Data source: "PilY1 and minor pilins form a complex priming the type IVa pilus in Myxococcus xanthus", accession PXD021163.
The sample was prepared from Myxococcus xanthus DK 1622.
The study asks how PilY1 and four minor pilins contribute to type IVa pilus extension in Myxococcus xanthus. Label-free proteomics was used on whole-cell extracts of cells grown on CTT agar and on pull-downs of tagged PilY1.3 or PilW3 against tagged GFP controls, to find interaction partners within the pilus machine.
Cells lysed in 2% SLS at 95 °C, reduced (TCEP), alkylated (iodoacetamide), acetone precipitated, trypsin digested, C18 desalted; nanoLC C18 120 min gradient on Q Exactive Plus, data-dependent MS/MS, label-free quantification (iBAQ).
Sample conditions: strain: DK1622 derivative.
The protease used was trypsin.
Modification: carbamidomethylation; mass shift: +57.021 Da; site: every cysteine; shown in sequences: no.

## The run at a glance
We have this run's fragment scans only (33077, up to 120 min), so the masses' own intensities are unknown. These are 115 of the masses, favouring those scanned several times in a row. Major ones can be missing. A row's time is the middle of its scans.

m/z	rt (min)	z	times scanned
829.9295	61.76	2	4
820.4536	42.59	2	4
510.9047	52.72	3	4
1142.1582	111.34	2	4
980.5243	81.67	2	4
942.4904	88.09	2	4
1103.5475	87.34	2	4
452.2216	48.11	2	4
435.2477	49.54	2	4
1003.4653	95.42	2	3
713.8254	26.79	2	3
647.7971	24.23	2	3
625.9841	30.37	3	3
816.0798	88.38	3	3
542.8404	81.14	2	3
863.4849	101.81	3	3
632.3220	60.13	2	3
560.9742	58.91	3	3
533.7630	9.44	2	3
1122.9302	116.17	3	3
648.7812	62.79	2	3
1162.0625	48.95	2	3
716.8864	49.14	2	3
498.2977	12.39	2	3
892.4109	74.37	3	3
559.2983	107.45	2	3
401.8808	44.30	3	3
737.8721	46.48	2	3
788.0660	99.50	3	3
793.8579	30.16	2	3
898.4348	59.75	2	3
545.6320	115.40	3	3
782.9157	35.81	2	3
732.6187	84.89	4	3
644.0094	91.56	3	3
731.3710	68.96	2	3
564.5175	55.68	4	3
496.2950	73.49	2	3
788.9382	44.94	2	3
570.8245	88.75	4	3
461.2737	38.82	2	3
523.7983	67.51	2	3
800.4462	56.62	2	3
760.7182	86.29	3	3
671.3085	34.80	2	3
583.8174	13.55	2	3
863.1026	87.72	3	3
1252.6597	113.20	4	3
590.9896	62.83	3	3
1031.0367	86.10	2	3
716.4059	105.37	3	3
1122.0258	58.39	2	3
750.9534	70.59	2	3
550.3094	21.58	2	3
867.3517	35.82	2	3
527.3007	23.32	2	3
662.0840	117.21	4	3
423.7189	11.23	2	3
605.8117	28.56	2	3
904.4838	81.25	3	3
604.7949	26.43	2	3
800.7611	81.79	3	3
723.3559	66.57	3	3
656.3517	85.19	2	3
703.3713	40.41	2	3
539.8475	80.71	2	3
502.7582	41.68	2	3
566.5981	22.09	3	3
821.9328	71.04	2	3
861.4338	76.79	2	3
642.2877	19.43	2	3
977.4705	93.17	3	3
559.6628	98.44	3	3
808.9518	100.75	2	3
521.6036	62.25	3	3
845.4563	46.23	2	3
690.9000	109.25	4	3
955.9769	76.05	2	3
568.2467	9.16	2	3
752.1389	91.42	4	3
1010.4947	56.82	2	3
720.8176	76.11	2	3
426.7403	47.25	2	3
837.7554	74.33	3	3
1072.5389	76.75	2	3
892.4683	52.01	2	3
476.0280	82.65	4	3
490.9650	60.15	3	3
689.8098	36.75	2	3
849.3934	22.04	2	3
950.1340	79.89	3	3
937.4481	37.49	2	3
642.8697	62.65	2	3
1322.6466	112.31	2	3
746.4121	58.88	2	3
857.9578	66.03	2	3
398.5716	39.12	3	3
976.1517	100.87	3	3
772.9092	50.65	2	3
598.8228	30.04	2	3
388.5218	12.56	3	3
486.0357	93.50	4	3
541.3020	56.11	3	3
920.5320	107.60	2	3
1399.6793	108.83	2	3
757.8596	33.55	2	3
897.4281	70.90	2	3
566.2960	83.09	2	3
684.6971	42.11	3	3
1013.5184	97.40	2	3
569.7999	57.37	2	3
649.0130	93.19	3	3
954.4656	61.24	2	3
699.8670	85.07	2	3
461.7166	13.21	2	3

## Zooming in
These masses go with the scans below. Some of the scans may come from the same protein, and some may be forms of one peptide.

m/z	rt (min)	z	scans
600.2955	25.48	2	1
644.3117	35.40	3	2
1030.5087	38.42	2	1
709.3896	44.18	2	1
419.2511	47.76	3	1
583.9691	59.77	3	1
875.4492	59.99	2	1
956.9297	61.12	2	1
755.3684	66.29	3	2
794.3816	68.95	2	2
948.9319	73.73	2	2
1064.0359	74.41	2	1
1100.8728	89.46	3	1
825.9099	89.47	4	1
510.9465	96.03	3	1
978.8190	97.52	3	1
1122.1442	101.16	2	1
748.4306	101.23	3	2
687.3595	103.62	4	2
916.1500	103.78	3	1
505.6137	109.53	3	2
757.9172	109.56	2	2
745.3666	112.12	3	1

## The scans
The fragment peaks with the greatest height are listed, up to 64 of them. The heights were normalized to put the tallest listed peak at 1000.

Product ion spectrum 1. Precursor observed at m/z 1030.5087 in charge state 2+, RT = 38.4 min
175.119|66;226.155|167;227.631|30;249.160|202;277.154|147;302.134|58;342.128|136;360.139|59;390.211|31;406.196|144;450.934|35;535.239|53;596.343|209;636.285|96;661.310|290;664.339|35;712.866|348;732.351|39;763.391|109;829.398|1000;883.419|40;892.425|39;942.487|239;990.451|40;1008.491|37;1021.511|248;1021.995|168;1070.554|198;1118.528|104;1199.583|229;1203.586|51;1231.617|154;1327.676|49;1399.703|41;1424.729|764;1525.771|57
Fragment matches: 175.119 [y1 +R], 661.310 [y6], 732.351 [y7 +A], 829.398 [y8 +P], 942.487 [y9 +L], 1070.554 [y10 +Q], 1199.583 [y11 +E], 1327.676 [y12 +K], 664.339 [y12(2+)], 1424.729 [y13 +P], 712.866 [y13(2+)], 1525.771 [y14 +T], 763.391 [y14(2+)], 892.425 [y16(2+) +EE], 277.154 [b2 +YI], 406.196 [b3 +E], 535.239 [b4 +E], 636.285 [b5 +T], 1118.528 [b9], 1231.617 [b10 +L], 1399.703 [b12 +PA], 883.419 [y16-H2O(2+)], 249.160 [a2], 1021.511 [p-H2O(2+)], 1021.995 [p-NH3(2+)], 226.155 [internal PK], 342.128 [internal EET-H2O], 360.139 [internal EET], 596.343 [internal PKEQL]
Suggested sequence: YIEETPKEQLPAPCTGAR, 99%

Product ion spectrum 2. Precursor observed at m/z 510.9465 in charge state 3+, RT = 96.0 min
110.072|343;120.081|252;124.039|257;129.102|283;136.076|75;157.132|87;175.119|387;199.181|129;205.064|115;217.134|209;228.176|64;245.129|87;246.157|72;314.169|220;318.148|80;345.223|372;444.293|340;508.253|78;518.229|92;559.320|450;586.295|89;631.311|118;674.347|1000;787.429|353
Fragment matches: 175.119 [y1 +R], 246.157 [y2 +A], 345.223 [y3 +V], 444.293 [y4 +V], 559.320 [y5 +D], 674.347 [y6 +D], 787.429 [y7 +I], 205.064 [b2 +GM[Oxidation]], 318.148 [b3 +I], 518.229 [b5 +AE], 631.311 [b6 +L], 314.169 [internal IAE]
Suggested sequence: GM[Oxidation]IAELLIDDVVAR, 99%

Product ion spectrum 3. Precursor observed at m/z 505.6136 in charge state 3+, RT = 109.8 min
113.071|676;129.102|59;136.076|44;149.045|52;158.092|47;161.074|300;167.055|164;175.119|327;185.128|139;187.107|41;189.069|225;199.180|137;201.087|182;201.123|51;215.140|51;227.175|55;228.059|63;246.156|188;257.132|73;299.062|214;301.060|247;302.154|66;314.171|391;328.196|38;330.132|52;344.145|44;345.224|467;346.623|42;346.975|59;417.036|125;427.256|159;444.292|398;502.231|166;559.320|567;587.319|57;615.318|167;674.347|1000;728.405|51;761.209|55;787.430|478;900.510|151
Against scan 2, the neutral mass is about 16.00 Da lighter. Recurring here: scan 2's y1, y2, y3, y4, y5, y6 and y7. Shifted by that mass: scan 2's b2 to 189.069, b3 to 302.154, b5 to 502.231, b6 to 615.318.
Fragment matches: 175.119 [y1 +R], 246.156 [y2 +A], 345.224 [y3 +V], 444.292 [y4 +V], 559.320 [y5 +D], 674.347 [y6 +D], 787.430 [y7 +I], 900.510 [y8 +L], 189.069 [b2 +GM], 302.154 [b3 +I], 502.231 [b5 +AE], 615.318 [b6 +L], 728.405 [b7 +L], 158.092 [y1-NH3], 328.196 [y3-NH3], 161.074 [a2], 587.319 [a6], 185.128 [internal IA], 199.180 [internal LL-CO], 201.087 [internal AE], 227.175 [internal LL], 314.171 [internal IAE], 330.132 [internal DDV], 344.145 [internal IDD], 427.256 [internal IAEL]
Suggested sequence: GMIAELLIDDVVAR, 99%

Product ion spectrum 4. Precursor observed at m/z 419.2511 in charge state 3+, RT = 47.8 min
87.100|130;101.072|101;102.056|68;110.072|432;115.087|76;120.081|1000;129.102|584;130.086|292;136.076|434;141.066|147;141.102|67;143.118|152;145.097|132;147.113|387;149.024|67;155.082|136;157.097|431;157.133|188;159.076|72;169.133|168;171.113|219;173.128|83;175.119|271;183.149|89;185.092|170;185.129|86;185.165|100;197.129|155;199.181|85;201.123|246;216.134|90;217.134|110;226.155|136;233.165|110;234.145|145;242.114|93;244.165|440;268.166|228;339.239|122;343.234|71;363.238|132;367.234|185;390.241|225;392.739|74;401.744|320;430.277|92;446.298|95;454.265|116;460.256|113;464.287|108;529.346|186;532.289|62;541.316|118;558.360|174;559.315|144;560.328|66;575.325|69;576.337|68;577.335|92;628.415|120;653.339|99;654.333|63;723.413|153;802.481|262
Fragment matches: 147.113 [y1 +K], 244.165 [y2 +P], 343.234 [y3 +V], 558.360 [y5 +SK], 802.481 [y7 +PF], 401.744 [y7(2+)], 390.241 [y11(3+)], 185.092 [b2 +SP], 242.114 [b3 +G], 454.265 [b5 +LV], 129.102 [y1-H2O], 130.086 [y1-NH3], 226.155 [y2-H2O], 392.739 [y7-H2O(2+)], 157.097 [a2], 268.166 [internal PGL], 367.234 [internal PGLV], 460.256 [internal PFSK], 464.287 [internal PGLVP], 120.081 [immonium F]
Suggested sequence: SPGLVPFSKVPK, 99%

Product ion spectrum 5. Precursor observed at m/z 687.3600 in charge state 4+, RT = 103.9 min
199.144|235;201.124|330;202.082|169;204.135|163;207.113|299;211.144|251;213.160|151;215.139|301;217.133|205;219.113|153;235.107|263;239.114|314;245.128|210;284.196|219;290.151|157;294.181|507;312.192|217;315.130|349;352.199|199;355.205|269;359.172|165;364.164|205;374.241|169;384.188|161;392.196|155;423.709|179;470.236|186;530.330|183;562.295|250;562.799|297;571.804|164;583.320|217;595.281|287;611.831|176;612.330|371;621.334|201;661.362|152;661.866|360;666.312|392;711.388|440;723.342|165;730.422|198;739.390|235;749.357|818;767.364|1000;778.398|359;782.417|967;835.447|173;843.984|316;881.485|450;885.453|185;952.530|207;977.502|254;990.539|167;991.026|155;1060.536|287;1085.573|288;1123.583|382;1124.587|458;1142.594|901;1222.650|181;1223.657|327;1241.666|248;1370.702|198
Fragment matches: 355.205 [y3 +HAK], 470.236 [y4 +D], 583.320 [y5 +L], 711.388 [y6 +Q], 782.417 [y7 +A], 881.485 [y8 +V], 1085.573 [y10 +GF], 1142.594 [y11 +G], 571.804 [y11(2+)], 1241.666 [y12 +V], 621.334 [y12(2+)], 1370.702 [y13 +E], 778.398 [y15(2+) +GQ], 885.453 [y17(2+) +TL], 990.539 [y19(2+) +PL], 239.114 [b2 +TH], 352.199 [b3 +L], 595.281 [b5 +QD], 666.312 [b6 +A], 767.364 [b7 +T], 384.188 [b7(2+)], 977.502 [b9 +PL], 201.124 [y2-NH3], 1124.587 [y11-H2O], 562.799 [y11-H2O(2+)], 1223.657 [y12-H2O], 612.330 [y12-H2O(2+)], 749.357 [b7-H2O], 423.709 [b8-H2O(2+)], 1060.536 [b10-H2O], 211.144 [internal PL], 215.139 [internal LT], 294.181 [internal TPL-H2O], 312.192 [internal TPL], 315.130 [internal QDA]
Suggested sequence: THLQDATPLTLGQEVGGFVAQLDHAK, 99%

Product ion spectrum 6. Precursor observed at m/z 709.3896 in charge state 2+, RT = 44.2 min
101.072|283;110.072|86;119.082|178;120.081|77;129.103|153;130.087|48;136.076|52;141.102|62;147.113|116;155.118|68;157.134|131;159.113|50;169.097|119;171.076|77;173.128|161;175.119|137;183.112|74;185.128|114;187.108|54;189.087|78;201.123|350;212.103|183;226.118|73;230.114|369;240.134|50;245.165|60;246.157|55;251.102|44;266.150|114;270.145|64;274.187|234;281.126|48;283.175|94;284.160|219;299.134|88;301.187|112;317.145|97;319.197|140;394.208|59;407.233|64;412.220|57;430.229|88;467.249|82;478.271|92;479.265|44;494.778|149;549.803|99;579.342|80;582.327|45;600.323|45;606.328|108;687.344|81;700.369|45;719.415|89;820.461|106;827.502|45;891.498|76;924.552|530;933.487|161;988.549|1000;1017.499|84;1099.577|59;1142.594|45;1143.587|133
Fragment matches: 147.113 [y1 +K], 407.233 [y3 +M[Oxidation]L], 478.271 [y4 +A], 606.328 [y5 +Q], 719.415 [y6 +L], 820.461 [y7 +T], 891.498 [y8 +A], 988.549 [y9 +P], 494.778 [y9(2+)], 201.123 [b2 +IS], 430.229 [b4 +TQ], 129.103 [y1-H2O], 130.087 [y1-NH3], 827.502 [y8-CH4SO], 924.552 [y9-CH4SO], 1099.577 [y10-NH3], 549.803 [y10-H2O(2+)], 600.323 [y11-H2O(2+)], 183.112 [b2-H2O], 284.160 [b3-H2O], 412.220 [b4-H2O], 173.128 [a2], 270.145 [internal PAT], 299.134 [internal STQ-H2O], 317.145 [internal STQ], 582.327 [internal PATLQA], 101.072 [immonium Q]
Suggested sequence: ISTQPATLQAM[Oxidation]LK, 99%

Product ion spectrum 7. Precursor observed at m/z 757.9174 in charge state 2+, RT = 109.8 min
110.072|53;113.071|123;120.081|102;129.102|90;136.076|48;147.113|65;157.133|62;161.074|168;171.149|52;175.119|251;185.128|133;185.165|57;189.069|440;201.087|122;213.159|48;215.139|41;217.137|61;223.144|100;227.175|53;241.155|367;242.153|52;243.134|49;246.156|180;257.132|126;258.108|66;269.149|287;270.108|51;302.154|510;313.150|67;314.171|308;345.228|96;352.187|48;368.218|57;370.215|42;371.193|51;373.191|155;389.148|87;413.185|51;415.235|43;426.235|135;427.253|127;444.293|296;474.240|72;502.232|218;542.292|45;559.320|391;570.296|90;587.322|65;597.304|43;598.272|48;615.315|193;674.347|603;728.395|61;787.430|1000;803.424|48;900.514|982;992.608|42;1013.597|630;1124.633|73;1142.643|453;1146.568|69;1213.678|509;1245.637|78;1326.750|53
Same neutral mass as scan 3, in a different charge state and at about the same time. Recurring here: that scan's y1, y2, y3, y4, y5, y6, y7 and y8.
Fragment matches: 175.119 [y1 +R], 246.156 [y2 +A], 345.228 [y3 +V], 444.293 [y4 +V], 559.320 [y5 +D], 674.347 [y6 +D], 787.430 [y7 +I], 900.514 [y8 +L], 1013.597 [y9 +L], 1142.643 [y10 +E], 1213.678 [y11 +A], 1326.750 [y12 +I], 189.069 [b2 +GM], 302.154 [b3 +I], 373.191 [b4 +A], 502.232 [b5 +E], 615.315 [b6 +L], 728.395 [b7 +L], 542.292 [y5-NH3], 1124.633 [y10-H2O], 597.304 [b6-H2O], 161.074 [a2], 474.240 [a5], 587.322 [a6], 157.133 [internal IA-CO], 185.128 [internal IA], 201.087 [internal AE], 215.139 [internal EL-CO], 227.175 [internal LL], 243.134 [internal EL], 314.171 [internal IAE], 427.253 [internal IAEL]
Suggested sequence: GMIAELLIDDVVAR, 99%

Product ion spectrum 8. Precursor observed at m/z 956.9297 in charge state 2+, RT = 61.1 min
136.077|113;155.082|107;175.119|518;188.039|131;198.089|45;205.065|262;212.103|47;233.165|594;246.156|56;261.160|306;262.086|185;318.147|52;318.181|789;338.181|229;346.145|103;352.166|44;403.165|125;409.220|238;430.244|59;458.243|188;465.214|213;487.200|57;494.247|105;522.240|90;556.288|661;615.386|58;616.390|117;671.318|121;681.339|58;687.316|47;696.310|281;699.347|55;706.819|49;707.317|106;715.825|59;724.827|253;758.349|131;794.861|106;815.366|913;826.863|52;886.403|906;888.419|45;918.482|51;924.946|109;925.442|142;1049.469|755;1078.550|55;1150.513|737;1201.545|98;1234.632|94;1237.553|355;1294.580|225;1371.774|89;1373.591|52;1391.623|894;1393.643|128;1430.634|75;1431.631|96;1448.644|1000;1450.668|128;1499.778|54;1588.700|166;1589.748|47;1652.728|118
Fragment matches: 175.119 [y1 +R], 338.181 [y2 +Y], 409.220 [y3 +A], 556.288 [y4 +F], 671.318 [y5 +D], 758.349 [y6 +S], 815.366 [y7 +G], 886.403 [y8 +A], 1049.469 [y9 +Y], 1150.513 [y10 +T], 1237.553 [y11 +S], 1294.580 [y12 +G], 1391.623 [y13 +P], 696.310 [y13(2+)], 1448.644 [y14 +G], 724.827 [y14(2+)], 1652.728 [y16 +GM[Oxidation]], 826.863 [y16(2+)], 261.160 [b2 +FL], 318.181 [b3 +G], 465.214 [b4 +M[Oxidation]], 522.240 [b5 +G], 1373.591 [y13-H2O], 687.316 [y13-H2O(2+)], 1430.634 [y14-H2O], 1431.631 [y14-NH3], 715.825 [y14-H2O(2+)], 1588.700 [y16-CH4SO], 794.861 [y16-CH4SO(2+)], 458.243 [b5-CH4SO], 699.347 [b8-CH4SO], 233.165 [a2], 494.247 [a5], 155.082 [internal GP], 205.065 [internal GM[Oxidation]], 212.103 [internal GPG], 262.086 [internal GM[Oxidation]G], 318.147 [internal LGM[Oxidation]], 136.077 [immonium Y]
Suggested sequence: FLGM[Oxidation]GPGSTYAGSDFAYR, 99%

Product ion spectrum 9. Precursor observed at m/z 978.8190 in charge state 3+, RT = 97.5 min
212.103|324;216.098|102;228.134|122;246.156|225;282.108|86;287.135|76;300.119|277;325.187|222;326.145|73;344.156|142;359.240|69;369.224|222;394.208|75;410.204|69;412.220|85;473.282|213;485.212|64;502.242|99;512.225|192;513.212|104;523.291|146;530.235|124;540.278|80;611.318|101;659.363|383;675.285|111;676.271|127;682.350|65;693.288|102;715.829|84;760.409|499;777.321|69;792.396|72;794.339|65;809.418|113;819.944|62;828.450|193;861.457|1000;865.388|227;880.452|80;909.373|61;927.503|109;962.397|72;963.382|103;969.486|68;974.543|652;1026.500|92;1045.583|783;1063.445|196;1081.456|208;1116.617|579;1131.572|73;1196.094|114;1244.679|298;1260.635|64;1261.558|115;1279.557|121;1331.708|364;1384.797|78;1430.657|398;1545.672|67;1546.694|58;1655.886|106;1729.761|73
Fragment matches: 246.156 [y2 +AR], 359.240 [y3 +I], 473.282 [y4 +N], 659.363 [y5 +W], 760.409 [y6 +T], 861.457 [y7 +T], 974.543 [y8 +L], 1045.583 [y9 +A], 523.291 [y9(2+)], 1116.617 [y10 +A], 1244.679 [y11 +Q], 1331.708 [y12 +S], 1655.886 [y15 +PNL], 828.450 [y15(2+)], 927.503 [y17(2+) +PT], 344.156 [b4], 530.235 [b5 +W], 794.339 [b7 +YT], 909.373 [b8 +D], 1081.456 [b10 +AT], 1279.557 [b12 +PT], 326.145 [b4-H2O], 512.225 [b5-H2O], 513.212 [b5-NH3], 675.285 [b6-H2O], 676.271 [b6-NH3], 777.321 [b7-NH3], 962.397 [b9-H2O], 963.382 [b9-NH3], 1063.445 [b10-H2O], 1261.558 [b12-H2O], 502.242 [a5], 212.103 [internal PN], 216.098 [internal NT], 228.134 [internal NL], 287.135 [internal SQA], 325.187 [internal PNL], 410.204 [internal PTPN], 412.220 [internal PNLS], 540.278 [internal PNLSQ], 611.318 [internal PNLSQA]
Suggested sequence: AGNTWYTDATPTPNLSQAALTTWNIAR, 99%

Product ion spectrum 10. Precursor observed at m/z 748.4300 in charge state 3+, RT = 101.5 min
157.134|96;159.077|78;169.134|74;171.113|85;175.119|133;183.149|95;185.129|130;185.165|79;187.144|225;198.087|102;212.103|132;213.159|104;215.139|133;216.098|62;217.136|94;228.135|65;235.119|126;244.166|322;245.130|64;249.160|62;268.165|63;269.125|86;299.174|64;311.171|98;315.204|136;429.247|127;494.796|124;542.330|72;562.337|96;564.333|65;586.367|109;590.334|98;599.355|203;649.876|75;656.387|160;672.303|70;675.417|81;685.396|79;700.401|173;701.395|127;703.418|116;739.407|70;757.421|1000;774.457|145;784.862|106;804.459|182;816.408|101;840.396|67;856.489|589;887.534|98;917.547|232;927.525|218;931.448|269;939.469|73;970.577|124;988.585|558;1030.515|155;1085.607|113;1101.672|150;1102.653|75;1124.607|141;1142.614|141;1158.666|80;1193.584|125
Fragment matches: 244.166 [y2 +PK], 315.204 [y3 +A], 429.247 [y4 +N], 542.330 [y5 +L], 599.355 [y6 +G], 700.401 [y7 +T], 757.421 [y8 +G], 856.489 [y9 +V], 927.525 [y10 +A], 1085.607 [y12 +GT], 1142.614 [y13 +G], 215.139 [b2 +TL], 562.337 [b5 +PHL], 675.417 [b6 +L], 804.459 [b7 +E], 917.547 [b8 +L], 988.585 [b9 +A], 494.796 [b9(2+)], 1101.672 [b10 +L], 739.407 [y8-H2O], 1124.607 [y13-H2O], 970.577 [b9-H2O], 649.876 [b13-H2O(2+)], 685.396 [b14-H2O(2+)], 187.144 [a2], 157.134 [internal LA-CO], 159.077 [internal GT], 171.113 [internal LG], 185.129 [internal LA], 198.087 [internal GGT-H2O], 216.098 [internal GGT], 228.135 [internal LN], 235.119 [internal PH], 299.174 [internal LNA], 590.334 [internal PHLLE], 703.418 [internal PHLLEL]
Suggested sequence: TLPHLLELALGGTAVGTGLNAPK, 99%
Further peaks fit a co-eluting peptide: MNPSELPAVLYVDDDALNLR/3 at m/z 749.04, with 175.119 [y1], 586.367 [y5], 672.303 [b6], 701.395 [y6], 840.396 [b8], 931.448 [y8], 1030.515 [y9], 1193.584 [y10]

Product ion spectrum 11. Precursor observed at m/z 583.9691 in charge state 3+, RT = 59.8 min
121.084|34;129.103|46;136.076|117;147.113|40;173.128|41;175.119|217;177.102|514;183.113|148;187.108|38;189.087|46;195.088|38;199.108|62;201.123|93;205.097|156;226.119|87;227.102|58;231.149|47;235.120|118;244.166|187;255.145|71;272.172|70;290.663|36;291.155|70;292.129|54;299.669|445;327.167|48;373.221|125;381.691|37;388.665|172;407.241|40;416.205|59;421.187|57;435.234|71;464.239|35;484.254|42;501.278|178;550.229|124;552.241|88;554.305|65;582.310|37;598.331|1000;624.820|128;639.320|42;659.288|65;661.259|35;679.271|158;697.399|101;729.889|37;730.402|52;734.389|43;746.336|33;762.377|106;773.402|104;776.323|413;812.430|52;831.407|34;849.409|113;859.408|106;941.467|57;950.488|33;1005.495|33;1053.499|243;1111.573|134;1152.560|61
Fragment matches: 175.119 [y1 +R], 272.172 [y2 +P], 373.221 [y3 +T], 501.278 [y4 +Q], 598.331 [y5 +P], 299.669 [y5(2+)], 697.399 [y6 +V], 812.430 [y7 +D], 941.467 [y8 +E], 1111.573 [y10 +GL], 624.820 [y11(2+) +H], 729.889 [y13(2+) +PL], 773.402 [y14(2+) +S], 205.097 [b2 +GF], 292.129 [b3 +S], 639.320 [b6 +PLH], 1053.499 [b10], 1152.560 [b11 +V], 255.145 [y2-NH3], 290.663 [y5-H2O(2+)], 291.155 [y5-NH3(2+)], 484.254 [b5-H2O], 177.102 [a2], 195.088 [internal HG], 199.108 [internal TP], 226.119 [internal PQ], 327.167 [internal PQT]
Suggested sequence: GFSPLHGLEDVPQTPR, 99%
Further peaks fit a co-eluting peptide: LSPHFYNLPEEMDR/3 at m/z 583.28, with 201.123 [b2], 421.187 [y3], 435.234 [b4], 550.229 [y4], 679.271 [y5], 776.323 [y6], 859.408 [b7]

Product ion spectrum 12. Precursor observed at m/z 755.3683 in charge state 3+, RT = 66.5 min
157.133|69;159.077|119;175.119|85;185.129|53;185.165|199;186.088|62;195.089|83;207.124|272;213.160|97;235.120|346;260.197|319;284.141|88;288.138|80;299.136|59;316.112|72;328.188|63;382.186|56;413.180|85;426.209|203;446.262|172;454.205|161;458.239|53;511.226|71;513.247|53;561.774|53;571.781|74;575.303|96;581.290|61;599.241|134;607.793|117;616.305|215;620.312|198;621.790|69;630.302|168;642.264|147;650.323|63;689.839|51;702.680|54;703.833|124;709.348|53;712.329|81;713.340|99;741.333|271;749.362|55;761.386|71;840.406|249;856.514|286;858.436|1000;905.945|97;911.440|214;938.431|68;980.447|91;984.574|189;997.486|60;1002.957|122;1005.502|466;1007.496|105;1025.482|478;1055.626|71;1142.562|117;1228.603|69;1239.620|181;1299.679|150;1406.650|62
Fragment matches: 260.197 [y2 +LK], 446.262 [y4 +GE], 575.303 [y5 +E], 761.386 [y6 +W], 858.436 [y7 +P], 1005.502 [y8 +F], 1142.562 [y9 +H], 571.781 [y9(2+)], 1239.620 [y10 +P], 620.312 [y10(2+)], 905.945 [y16(2+)], 702.680 [y19(3+) +TGH], 159.077 [b2 +SA], 454.205 [b5 +TGH], 511.226 [b6 +G], 642.264 [b7 +M], 741.333 [b8 +V], 840.406 [b9 +V], 911.440 [b10 +A], 1025.482 [b11 +N], 513.247 [b11(2+)], 561.774 [b12(2+) +P], 630.302 [b13(2+) +H], 1406.650 [b14 +F], 703.833 [b14(2+)], 938.431 [b18(2+)], 1002.957 [b19(2+) +E], 299.136 [b4-H2O], 621.790 [b13-NH3(2+)], 426.209 [a5], 713.340 [a8], 997.486 [a11], 749.362 [p-H2O(3+)], 186.088 [internal AN], 195.089 [internal GH], 207.124 [internal PH-CO], 235.120 [internal PH], 284.141 [internal PW], 288.138 [internal GMV], 316.112 [internal EGE], 382.186 [internal PHF], 413.180 [internal PWE], 712.329 [internal PWEGEL]
Suggested sequence: SATGHGMVVANPHFPWEGELK, 99%

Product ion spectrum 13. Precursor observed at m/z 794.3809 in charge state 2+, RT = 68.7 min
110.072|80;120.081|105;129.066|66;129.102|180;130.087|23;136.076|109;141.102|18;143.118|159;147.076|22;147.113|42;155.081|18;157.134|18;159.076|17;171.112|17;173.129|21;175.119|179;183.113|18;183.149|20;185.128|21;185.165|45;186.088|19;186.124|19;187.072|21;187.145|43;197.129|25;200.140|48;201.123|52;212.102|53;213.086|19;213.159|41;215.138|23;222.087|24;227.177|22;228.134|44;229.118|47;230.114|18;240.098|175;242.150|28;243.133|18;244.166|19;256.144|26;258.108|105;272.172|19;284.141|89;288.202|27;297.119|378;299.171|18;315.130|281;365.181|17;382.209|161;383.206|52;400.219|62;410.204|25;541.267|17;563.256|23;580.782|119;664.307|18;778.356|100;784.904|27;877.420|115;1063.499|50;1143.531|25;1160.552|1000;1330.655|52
Fragment matches: 175.119 [y1 +R], 563.256 [y5], 664.307 [y6 +T], 778.356 [y7 +N], 877.420 [y8 +V], 1063.499 [y9 +W], 1160.552 [y10 +P], 580.782 [y10(2+)], 1330.655 [y12 +GI], 258.108 [b2 +EQ], 315.130 [b3 +G], 1143.531 [y10-NH3], 240.098 [b2-H2O], 297.119 [b3-H2O], 410.204 [b4-H2O], 230.114 [a2], 143.118 [internal GI-CO], 159.076 [internal AD-CO], 171.112 [internal GI], 186.088 [internal QG], 187.072 [internal AD], 256.144 [internal PW-CO], 284.141 [internal PW], 299.171 [internal QGI], 383.206 [internal PWV]
Suggested sequence: EQGIPWVNTMAADR, 99%

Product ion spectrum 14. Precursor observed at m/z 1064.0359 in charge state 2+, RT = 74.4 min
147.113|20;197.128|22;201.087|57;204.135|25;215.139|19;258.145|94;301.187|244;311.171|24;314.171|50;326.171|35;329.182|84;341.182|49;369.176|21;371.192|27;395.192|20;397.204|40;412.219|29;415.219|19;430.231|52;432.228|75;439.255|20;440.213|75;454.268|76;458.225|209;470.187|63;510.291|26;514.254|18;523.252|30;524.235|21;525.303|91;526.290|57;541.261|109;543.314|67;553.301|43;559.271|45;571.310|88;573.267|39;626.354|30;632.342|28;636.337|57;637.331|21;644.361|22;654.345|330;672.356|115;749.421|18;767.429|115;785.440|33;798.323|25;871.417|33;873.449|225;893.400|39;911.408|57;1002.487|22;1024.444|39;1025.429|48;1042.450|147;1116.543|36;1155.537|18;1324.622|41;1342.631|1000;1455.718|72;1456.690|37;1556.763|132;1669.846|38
Fragment matches: 147.113 [y1 +K], 204.135 [y2 +G], 301.187 [y3 +P], 432.228 [y4 +M], 632.342 [y6 +SI], 873.449 [y9 +PGS], 1002.487 [y10 +E], 1116.543 [y11 +N], 1342.631 [y13 +PE], 1455.718 [y14 +I], 1556.763 [y15 +T], 1669.846 [y16 +I], 258.145 [b3 +SGL], 329.182 [b4 +A], 458.225 [b5 +E], 571.310 [b6 +I], 672.356 [b7 +T], 785.440 [b8 +I], 1324.622 [y13-H2O], 311.171 [b4-H2O], 440.213 [b5-H2O], 553.301 [b6-H2O], 654.345 [b7-H2O], 767.429 [b8-H2O], 430.231 [a5], 543.314 [a6], 644.361 [a7], 197.128 [internal IT-H2O], 201.087 [internal AE], 215.139 [internal IT], 314.171 [internal LAE], 371.192 [internal GLAE], 415.219 [internal AEIT], 470.187 [internal PENE], 573.267 [internal PGSSIM]
Suggested sequence: SGLAEITIPENEPGSSIMPGK, 99%

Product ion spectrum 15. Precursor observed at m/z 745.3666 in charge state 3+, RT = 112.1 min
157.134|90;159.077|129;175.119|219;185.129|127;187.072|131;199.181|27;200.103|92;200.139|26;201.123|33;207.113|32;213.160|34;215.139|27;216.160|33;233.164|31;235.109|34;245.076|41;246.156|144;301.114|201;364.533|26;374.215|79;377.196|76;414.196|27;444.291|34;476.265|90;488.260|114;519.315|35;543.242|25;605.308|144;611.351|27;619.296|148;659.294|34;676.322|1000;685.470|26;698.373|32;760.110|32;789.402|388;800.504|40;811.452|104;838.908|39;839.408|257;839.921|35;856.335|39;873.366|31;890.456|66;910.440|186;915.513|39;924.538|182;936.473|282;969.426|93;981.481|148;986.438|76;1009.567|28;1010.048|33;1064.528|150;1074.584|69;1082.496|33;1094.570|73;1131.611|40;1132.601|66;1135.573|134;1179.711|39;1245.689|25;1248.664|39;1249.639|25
Fragment matches: 175.119 [y1 +R], 246.156 [y2 +A], 374.215 [y3 +Q], 488.260 [y4 +N], 619.296 [y5 +M], 676.322 [y6 +G], 789.402 [y7 +L], 936.473 [y8 +F], 1064.528 [y9 +Q], 1135.573 [y10 +A], 1248.664 [y11 +L], 187.072 [b2 +DA], 301.114 [b3 +N], 414.196 [b4 +L], 543.242 [b5 +E], 873.366 [b8 +NDT], 986.438 [b9 +L], 659.294 [y6-NH3], 856.335 [b8-NH3], 969.426 [b9-NH3], 1082.496 [b10-NH3], 159.077 [a2], 157.134 [internal LA-CO], 185.129 [internal LA], 200.103 [internal AQ], 215.139 [internal TL]
Suggested sequence: DANLENDTLLAQFLGMNQAR, 99%

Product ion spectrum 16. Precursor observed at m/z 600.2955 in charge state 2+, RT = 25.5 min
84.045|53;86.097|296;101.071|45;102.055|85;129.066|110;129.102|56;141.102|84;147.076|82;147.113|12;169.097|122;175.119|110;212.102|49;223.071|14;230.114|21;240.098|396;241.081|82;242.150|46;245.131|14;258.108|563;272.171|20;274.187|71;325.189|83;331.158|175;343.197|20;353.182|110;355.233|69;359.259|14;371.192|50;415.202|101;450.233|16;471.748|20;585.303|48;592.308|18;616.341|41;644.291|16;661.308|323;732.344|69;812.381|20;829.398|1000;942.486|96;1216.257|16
Relative to scan 1, this peptide measures about 860.43 Da lighter. Recurring here: scan 1's y1, y6, y7, y8 and y9. Shifted by that mass: that scan's b9 to 258.108 (b2 here), b10 to 371.192 (b3 here).
Fragment matches: 175.119 [y1 +R], 661.308 [y6], 331.158 [y6(2+)], 732.344 [y7 +A], 829.398 [y8 +P], 415.202 [y8(2+)], 942.486 [y9 +L], 471.748 [y9(2+)], 258.108 [b2 +EQ], 371.192 [b3 +L], 240.098 [b2-H2O], 241.081 [b2-NH3], 353.182 [b3-H2O], 450.233 [b4-H2O], 102.055 [a1], 230.114 [a2], 343.197 [a3], 129.066 [internal GA], 141.102 [internal PA-CO], 169.097 [internal PA], 242.150 [internal QL], 84.045 [immonium E-H2O], 86.097 [immonium L/I], 101.071 [immonium Q]
Suggested sequence: EQLPAPCTGAR, 99%

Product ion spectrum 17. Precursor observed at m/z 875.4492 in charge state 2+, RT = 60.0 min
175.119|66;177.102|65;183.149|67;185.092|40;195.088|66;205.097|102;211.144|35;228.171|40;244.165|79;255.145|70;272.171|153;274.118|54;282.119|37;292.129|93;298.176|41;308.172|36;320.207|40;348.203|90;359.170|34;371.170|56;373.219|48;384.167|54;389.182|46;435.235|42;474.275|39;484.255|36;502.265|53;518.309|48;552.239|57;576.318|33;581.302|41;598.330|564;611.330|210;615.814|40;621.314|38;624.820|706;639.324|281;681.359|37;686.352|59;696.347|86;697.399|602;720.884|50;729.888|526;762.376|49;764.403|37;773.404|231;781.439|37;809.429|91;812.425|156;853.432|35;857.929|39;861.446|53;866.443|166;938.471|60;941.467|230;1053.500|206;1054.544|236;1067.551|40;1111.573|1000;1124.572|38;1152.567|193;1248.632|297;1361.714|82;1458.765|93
The same neutral mass as scan 11, in a different charge state and at about the same time. The peaks in common include that scan's y5, y6, y7, y8, y10, y11(2+), y13(2+) and y14(2+).
Fragment matches: 175.119 [y1 +R], 272.171 [y2 +P], 373.219 [y3 +T], 598.330 [y5 +PQ], 697.399 [y6 +V], 812.425 [y7 +D], 941.467 [y8 +E], 1054.544 [y9 +L], 1111.573 [y10 +G], 1248.632 [y11 +H], 624.820 [y11(2+)], 1361.714 [y12 +L], 681.359 [y12(2+)], 1458.765 [y13 +P], 729.888 [y13(2+)], 773.404 [y14(2+) +S], 205.097 [b2 +GF], 292.129 [b3 +S], 389.182 [b4 +P], 502.265 [b5 +L], 639.324 [b6 +H], 696.347 [b7 +G], 809.429 [b8 +L], 938.471 [b9 +E], 1053.500 [b10 +D], 1152.567 [b11 +V], 255.145 [y2-NH3], 581.302 [y5-NH3], 615.814 [y11-H2O(2+)], 720.884 [y13-H2O(2+)], 764.403 [y14-H2O(2+)], 274.118 [b3-H2O], 371.170 [b4-H2O], 484.255 [b5-H2O], 621.314 [b6-H2O], 177.102 [a2], 611.330 [a6], 781.439 [a8], 1124.572 [a11], 866.443 [p-H2O(2+)], 183.149 [internal PL-CO], 185.092 [internal SP], 195.088 [internal HG], 211.144 [internal PL], 298.176 [internal SPL], 308.172 [internal LHG], 348.203 [internal PLH], 435.235 [internal SPLH], 518.309 [internal PLHGL]
Suggested sequence: GFSPLHGLEDVPQTPR, 99%

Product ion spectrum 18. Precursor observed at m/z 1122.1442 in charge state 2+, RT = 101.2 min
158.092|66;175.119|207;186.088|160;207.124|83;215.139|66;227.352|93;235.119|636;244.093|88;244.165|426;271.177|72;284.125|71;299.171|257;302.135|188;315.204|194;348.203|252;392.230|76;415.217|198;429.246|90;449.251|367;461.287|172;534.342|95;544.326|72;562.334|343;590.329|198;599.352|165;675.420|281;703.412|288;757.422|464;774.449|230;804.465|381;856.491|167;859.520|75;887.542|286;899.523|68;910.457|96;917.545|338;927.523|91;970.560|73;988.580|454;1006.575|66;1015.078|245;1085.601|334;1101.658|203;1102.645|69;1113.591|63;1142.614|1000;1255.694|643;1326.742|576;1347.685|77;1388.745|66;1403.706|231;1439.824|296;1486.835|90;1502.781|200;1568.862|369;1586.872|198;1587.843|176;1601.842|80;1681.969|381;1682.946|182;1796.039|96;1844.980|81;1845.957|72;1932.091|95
Same neutral mass as scan 10, at another charge and at about the same time. The peaks in common include that scan's y3, y4, y6, y8, y9, y10, y12 and y13.
Fragment matches: 244.165 [y2 +PK], 315.204 [y3 +A], 429.246 [y4 +N], 599.352 [y6 +GL], 757.422 [y8 +GT], 856.491 [y9 +V], 927.523 [y10 +A], 1085.601 [y12 +GT], 1142.614 [y13 +G], 1255.694 [y14 +L], 1326.742 [y15 +A], 1439.824 [y16 +L], 1568.862 [y17 +E], 1681.969 [y18 +L], 1932.091 [y20 +HL], 1015.078 [y21(2+) +P], 215.139 [b2 +TL], 449.251 [b4 +PH], 562.334 [b5 +L], 675.420 [b6 +L], 804.465 [b7 +E], 917.545 [b8 +L], 988.580 [b9 +A], 1101.658 [b10 +L], 1006.575 [y21-NH3(2+)], 544.326 [b5-H2O], 899.523 [b8-H2O], 970.560 [b9-H2O], 534.342 [a5], 158.092 [internal NA-CO], 186.088 [internal NA], 207.124 [internal PH-CO], 235.119 [internal PH], 299.171 [internal LNA], 348.203 [internal LPH], 461.287 [internal LPHL], 590.329 [internal PHLLE], 703.412 [internal PHLLEL]
Suggested sequence: TLPHLLELALGGTAVGTGLNAPK, 99%

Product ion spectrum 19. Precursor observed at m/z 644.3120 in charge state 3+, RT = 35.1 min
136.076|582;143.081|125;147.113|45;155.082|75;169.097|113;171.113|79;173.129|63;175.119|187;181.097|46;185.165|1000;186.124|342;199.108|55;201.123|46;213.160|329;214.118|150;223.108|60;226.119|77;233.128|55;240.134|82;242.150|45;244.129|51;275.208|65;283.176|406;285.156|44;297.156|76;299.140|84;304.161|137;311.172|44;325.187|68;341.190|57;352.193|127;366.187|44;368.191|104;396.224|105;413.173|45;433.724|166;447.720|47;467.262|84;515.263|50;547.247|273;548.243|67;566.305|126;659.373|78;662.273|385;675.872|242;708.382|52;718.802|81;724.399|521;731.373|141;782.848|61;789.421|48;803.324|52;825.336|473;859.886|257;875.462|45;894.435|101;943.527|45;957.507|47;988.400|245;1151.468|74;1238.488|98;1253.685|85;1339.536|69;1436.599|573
Fragment matches: 175.119 [y1 +R], 304.161 [y2 +E], 547.247 [y4 +NE], 662.273 [y5 +D], 825.336 [y6 +Y], 413.173 [y6(2+)], 988.400 [y7 +Y], 1151.468 [y8 +Y], 1238.488 [y9 +S], 1339.536 [y10 +T], 1436.599 [y11 +P], 718.802 [y11(2+)], 782.848 [y12(2+) +K], 859.886 [y14(2+) +PG], 213.160 [b2 +LV], 943.527 [b9], 185.165 [a2], 155.082 [internal PG], 171.113 [internal PT-CO], 181.097 [internal PT-H2O], 186.124 [internal GK], 199.108 [internal PT], 283.176 [internal PGK], 136.076 [immonium Y]
Suggested sequence: LVPGKPTSYYYDNEER, 99%
Further peaks fit a co-eluting peptide: AAAATVPPPAAAAAAAPATDKK/3 at m/z 644.69, with 143.081 [b2], 147.113 [y1], 214.118 [b3], 275.208 [y2], 285.156 [b4], 659.373 [y6], 1253.685 [y14]

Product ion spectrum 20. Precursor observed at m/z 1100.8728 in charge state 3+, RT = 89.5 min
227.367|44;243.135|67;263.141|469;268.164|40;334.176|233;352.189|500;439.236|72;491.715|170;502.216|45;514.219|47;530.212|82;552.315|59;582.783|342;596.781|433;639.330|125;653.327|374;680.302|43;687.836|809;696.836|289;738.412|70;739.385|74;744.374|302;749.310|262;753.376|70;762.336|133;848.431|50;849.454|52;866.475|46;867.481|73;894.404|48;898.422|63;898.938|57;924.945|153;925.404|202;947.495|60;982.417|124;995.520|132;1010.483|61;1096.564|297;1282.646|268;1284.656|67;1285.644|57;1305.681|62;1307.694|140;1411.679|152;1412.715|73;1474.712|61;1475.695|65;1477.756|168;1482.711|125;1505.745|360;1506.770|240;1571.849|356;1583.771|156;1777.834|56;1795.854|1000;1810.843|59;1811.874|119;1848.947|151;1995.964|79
Fragment matches: 439.236 [y3 +TYR], 552.315 [y4 +L], 738.412 [y6 +SV], 866.475 [y7 +Q], 995.520 [y8 +E], 1096.564 [y9 +T], 1282.646 [y10 +W], 1411.679 [y11 +E], 1482.711 [y12 +A], 1583.771 [y13 +T], 1795.854 [y15 +PD], 898.422 [y15(2+)], 1995.964 [y17 +SI], 762.336 [b6], 925.404 [b7 +Y], 982.417 [b8 +G], 491.715 [b8(2+)], 596.781 [b10(2+) +PI], 653.327 [b11(2+) +I], 696.836 [b12(2+) +S], 1505.745 [b13 +I], 753.376 [b13(2+)], 849.454 [y7-NH3], 1777.834 [y15-H2O], 687.836 [b12-H2O(2+)], 744.374 [b13-H2O(2+)], 1477.756 [a13], 268.164 [internal GPI], 514.219 [internal PDTAE]
Suggested sequence: RMYSSHYGPIISIPDTAEWTEQSVLTYR, 99%

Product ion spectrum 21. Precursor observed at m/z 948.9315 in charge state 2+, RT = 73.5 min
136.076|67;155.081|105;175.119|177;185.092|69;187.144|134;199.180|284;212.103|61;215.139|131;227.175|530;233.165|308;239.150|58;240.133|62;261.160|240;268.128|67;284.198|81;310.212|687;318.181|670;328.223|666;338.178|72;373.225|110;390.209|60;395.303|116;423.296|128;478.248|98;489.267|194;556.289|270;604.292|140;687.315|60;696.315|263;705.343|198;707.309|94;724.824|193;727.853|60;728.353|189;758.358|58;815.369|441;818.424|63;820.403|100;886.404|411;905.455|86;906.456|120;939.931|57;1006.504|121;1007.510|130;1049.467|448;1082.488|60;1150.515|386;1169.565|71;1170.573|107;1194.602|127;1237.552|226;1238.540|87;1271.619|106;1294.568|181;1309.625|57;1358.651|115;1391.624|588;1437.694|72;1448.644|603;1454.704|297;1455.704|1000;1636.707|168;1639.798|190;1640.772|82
Compared with scan 8, this peptide measures about 16.00 Da lighter. The peaks in common include that scan's y9, y10, y11, y12, y13, y13(2+), y14 and y14(2+). Moved by the same mass: scan 8's y16 to 1636.707.
Fragment matches: 175.119 [y1 +R], 338.178 [y2 +Y], 556.289 [y4 +FA], 815.369 [y7 +GSD], 886.404 [y8 +A], 1049.467 [y9 +Y], 1150.515 [y10 +T], 1237.552 [y11 +S], 1294.568 [y12 +G], 1391.624 [y13 +P], 696.315 [y13(2+)], 1448.644 [y14 +G], 724.824 [y14(2+)], 1636.707 [y16 +GM], 261.160 [b2 +FL], 318.181 [b3 +G], 1082.488 [b11], 687.315 [y13-H2O(2+)], 233.165 [a2], 939.931 [p-H2O(2+)], 155.081 [internal GP], 212.103 [internal GPG], 136.076 [immonium Y]
Suggested sequence: FLGMGPGSTYAGSDFAYR, 99%
Further peaks fit a co-eluting peptide: KQPSFNPIYIMADSGAR/2 at m/z 947.98, with 390.209 [y4], 707.309 [y7], 820.403 [y8], 1454.704 [y13]

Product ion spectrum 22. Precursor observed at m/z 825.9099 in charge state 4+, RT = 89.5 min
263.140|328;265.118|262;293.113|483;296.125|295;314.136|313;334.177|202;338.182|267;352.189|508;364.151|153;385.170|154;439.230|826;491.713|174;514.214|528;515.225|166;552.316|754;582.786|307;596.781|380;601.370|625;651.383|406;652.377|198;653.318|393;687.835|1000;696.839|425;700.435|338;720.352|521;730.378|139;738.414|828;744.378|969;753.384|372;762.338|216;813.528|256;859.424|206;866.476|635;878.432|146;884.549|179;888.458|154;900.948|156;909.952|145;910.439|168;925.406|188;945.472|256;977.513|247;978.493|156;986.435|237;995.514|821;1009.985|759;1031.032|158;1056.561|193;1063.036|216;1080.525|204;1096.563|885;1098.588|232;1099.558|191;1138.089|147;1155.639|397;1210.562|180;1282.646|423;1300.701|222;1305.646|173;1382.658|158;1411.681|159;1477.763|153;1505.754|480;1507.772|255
The same neutral mass as scan 20, in a different charge state and at about the same time. Shared peaks include scan 20's y3, y4, y6, y7, y8, y9, y10 and y11.
Fragment matches: 338.182 [y2 +YR], 439.230 [y3 +T], 552.316 [y4 +L], 651.383 [y5 +V], 738.414 [y6 +S], 866.476 [y7 +Q], 995.514 [y8 +E], 1096.563 [y9 +T], 1282.646 [y10 +W], 1411.681 [y11 +E], 762.338 [b6], 925.406 [b7 +Y], 491.713 [b8(2+) +G], 596.781 [b10(2+) +PI], 1305.646 [b11 +I], 653.318 [b11(2+)], 696.839 [b12(2+) +S], 1505.754 [b13 +I], 753.384 [b13(2+)], 859.424 [b15(2+) +PD], 909.952 [b16(2+) +T], 945.472 [b17(2+) +A], 1009.985 [b18(2+) +E], 977.513 [y8-H2O], 978.493 [y8-NH3], 687.835 [b12-H2O(2+)], 744.378 [b13-H2O(2+)], 900.948 [b16-H2O(2+)], 1477.763 [a13], 265.118 [internal TY], 296.125 [internal PDT-H2O], 314.136 [internal PDT], 385.170 [internal PDTA], 514.214 [internal PDTAE]
Suggested sequence: RMYSSHYGPIISIPDTAEWTEQSVLTYR, 90%

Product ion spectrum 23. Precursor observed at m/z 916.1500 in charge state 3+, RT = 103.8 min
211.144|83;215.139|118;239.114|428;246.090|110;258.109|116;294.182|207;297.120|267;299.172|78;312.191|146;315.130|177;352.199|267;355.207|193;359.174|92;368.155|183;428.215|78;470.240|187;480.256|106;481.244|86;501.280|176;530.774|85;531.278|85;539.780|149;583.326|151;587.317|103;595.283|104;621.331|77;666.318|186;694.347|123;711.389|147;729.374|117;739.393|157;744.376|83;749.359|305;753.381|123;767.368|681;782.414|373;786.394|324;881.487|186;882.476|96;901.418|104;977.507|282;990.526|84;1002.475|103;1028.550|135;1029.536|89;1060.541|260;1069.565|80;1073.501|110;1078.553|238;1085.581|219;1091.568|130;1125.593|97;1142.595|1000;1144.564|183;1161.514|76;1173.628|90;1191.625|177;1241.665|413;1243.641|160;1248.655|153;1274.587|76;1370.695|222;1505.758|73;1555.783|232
The same neutral mass as scan 5, in a different charge state and at about the same time. The peaks in common include scan 5's y7, y8, y10, y11, y12, y12(2+), y13 and y19(2+).
Fragment matches: 355.207 [y3 +HAK], 470.240 [y4 +D], 583.326 [y5 +L], 711.389 [y6 +Q], 782.414 [y7 +A], 881.487 [y8 +V], 1028.550 [y9 +F], 1085.581 [y10 +G], 1142.595 [y11 +G], 1241.665 [y12 +V], 621.331 [y12(2+)], 1370.695 [y13 +E], 1555.783 [y15 +GQ], 990.526 [y19(2+)], 239.114 [b2 +TH], 352.199 [b3 +L], 480.256 [b4 +Q], 595.283 [b5 +D], 666.318 [b6 +A], 767.368 [b7 +T], 977.507 [b9 +PL], 1078.553 [b10 +T], 539.780 [b10(2+)], 1191.625 [b11 +L], 1248.655 [b12 +G], 1505.758 [b14 +QE], 753.381 [b14(2+)], 694.347 [y6-NH3], 1125.593 [y22-NH3(2+)], 749.359 [b7-H2O], 1060.541 [b10-H2O], 530.774 [b10-H2O(2+)], 1173.628 [b11-H2O], 587.317 [b11-H2O(2+)], 744.376 [b14-H2O(2+)], 211.144 [internal PL], 215.139 [internal LT], 258.109 [internal QE], 294.182 [internal TPL-H2O], 299.172 [internal LGQ], 312.191 [internal TPL], 315.130 [internal QDA], 428.215 [internal LQDA], 531.278 [b10-H2O(2+) 13C]
Suggested sequence: THLQDATPLTLGQEVGGFVAQLDHAK, 90%

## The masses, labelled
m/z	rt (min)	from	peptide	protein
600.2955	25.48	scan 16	EQLPAPCTGAR	Penicillin acylase family protein (Q1D8A6)
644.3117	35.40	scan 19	LVPGKPTSYYYDNEER	Penicillin acylase family protein (Q1D8A6)
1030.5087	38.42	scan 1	YIEETPKEQLPAPCTGAR	Penicillin acylase family protein (Q1D8A6)
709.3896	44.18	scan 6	ISTQPATLQAM[Oxidation]LK	Penicillin acylase family protein (Q1D8A6)
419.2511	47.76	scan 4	SPGLVPFSKVPK	Penicillin acylase family protein (Q1D8A6)
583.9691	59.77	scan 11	GFSPLHGLEDVPQTPR	Penicillin acylase family protein (Q1D8A6)
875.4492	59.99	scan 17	GFSPLHGLEDVPQTPR	Penicillin acylase family protein (Q1D8A6)
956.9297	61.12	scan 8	FLGM[Oxidation]GPGSTYAGSDFAYR	Penicillin acylase family protein (Q1D8A6)
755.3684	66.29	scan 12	SATGHGMVVANPHFPWEGELK	Penicillin acylase family protein (Q1D8A6)
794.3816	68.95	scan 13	EQGIPWVNTMAADR	Penicillin acylase family protein (Q1D8A6)
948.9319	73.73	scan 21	FLGMGPGSTYAGSDFAYR	Penicillin acylase family protein (Q1D8A6)
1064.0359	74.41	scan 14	SGLAEITIPENEPGSSIMPGK	fumC
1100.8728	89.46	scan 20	RMYSSHYGPIISIPDTAEWTEQSVLTYR	Penicillin acylase family protein (Q1D8A6)
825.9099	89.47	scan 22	RMYSSHYGPIISIPDTAEWTEQSVLTYR	Penicillin acylase family protein (Q1D8A6)
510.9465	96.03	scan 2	GM[Oxidation]IAELLIDDVVAR	Penicillin acylase family protein (Q1D8A6)
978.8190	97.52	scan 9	AGNTWYTDATPTPNLSQAALTTWNIAR	Penicillin acylase family protein (Q1D8A6)
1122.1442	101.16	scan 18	TLPHLLELALGGTAVGTGLNAPK	fumC
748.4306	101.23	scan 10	TLPHLLELALGGTAVGTGLNAPK	fumC
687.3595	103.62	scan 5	THLQDATPLTLGQEVGGFVAQLDHAK	fumC
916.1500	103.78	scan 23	THLQDATPLTLGQEVGGFVAQLDHAK	fumC
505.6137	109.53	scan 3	GMIAELLIDDVVAR	Penicillin acylase family protein (Q1D8A6)
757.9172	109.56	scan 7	GMIAELLIDDVVAR	Penicillin acylase family protein (Q1D8A6)
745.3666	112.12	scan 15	DANLENDTLLAQFLGMNQAR	Penicillin acylase family protein (Q1D8A6)

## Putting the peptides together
- Scans 1, 2, 3, 4, 6, 7, 8, 9, 11, 12, 13, 15, 16, 17, 19, 20, 21 and 22: 13 peptides of Penicillin acylase family protein (MXAN_2906, Q1D8A6). These scans cover residues 93-110, 122-134, 143-160, 233-253, 305-320, 344-391, 403-443, 479-490, 515-530 and 567-580 of its 823 residues.
- Scans 5, 10, 14, 18 and 23: 3 peptides of Fumarate hydratase class II (fumC, P95331). These scans cover residues 189-214, 220-242 and 306-326 of its 466 residues.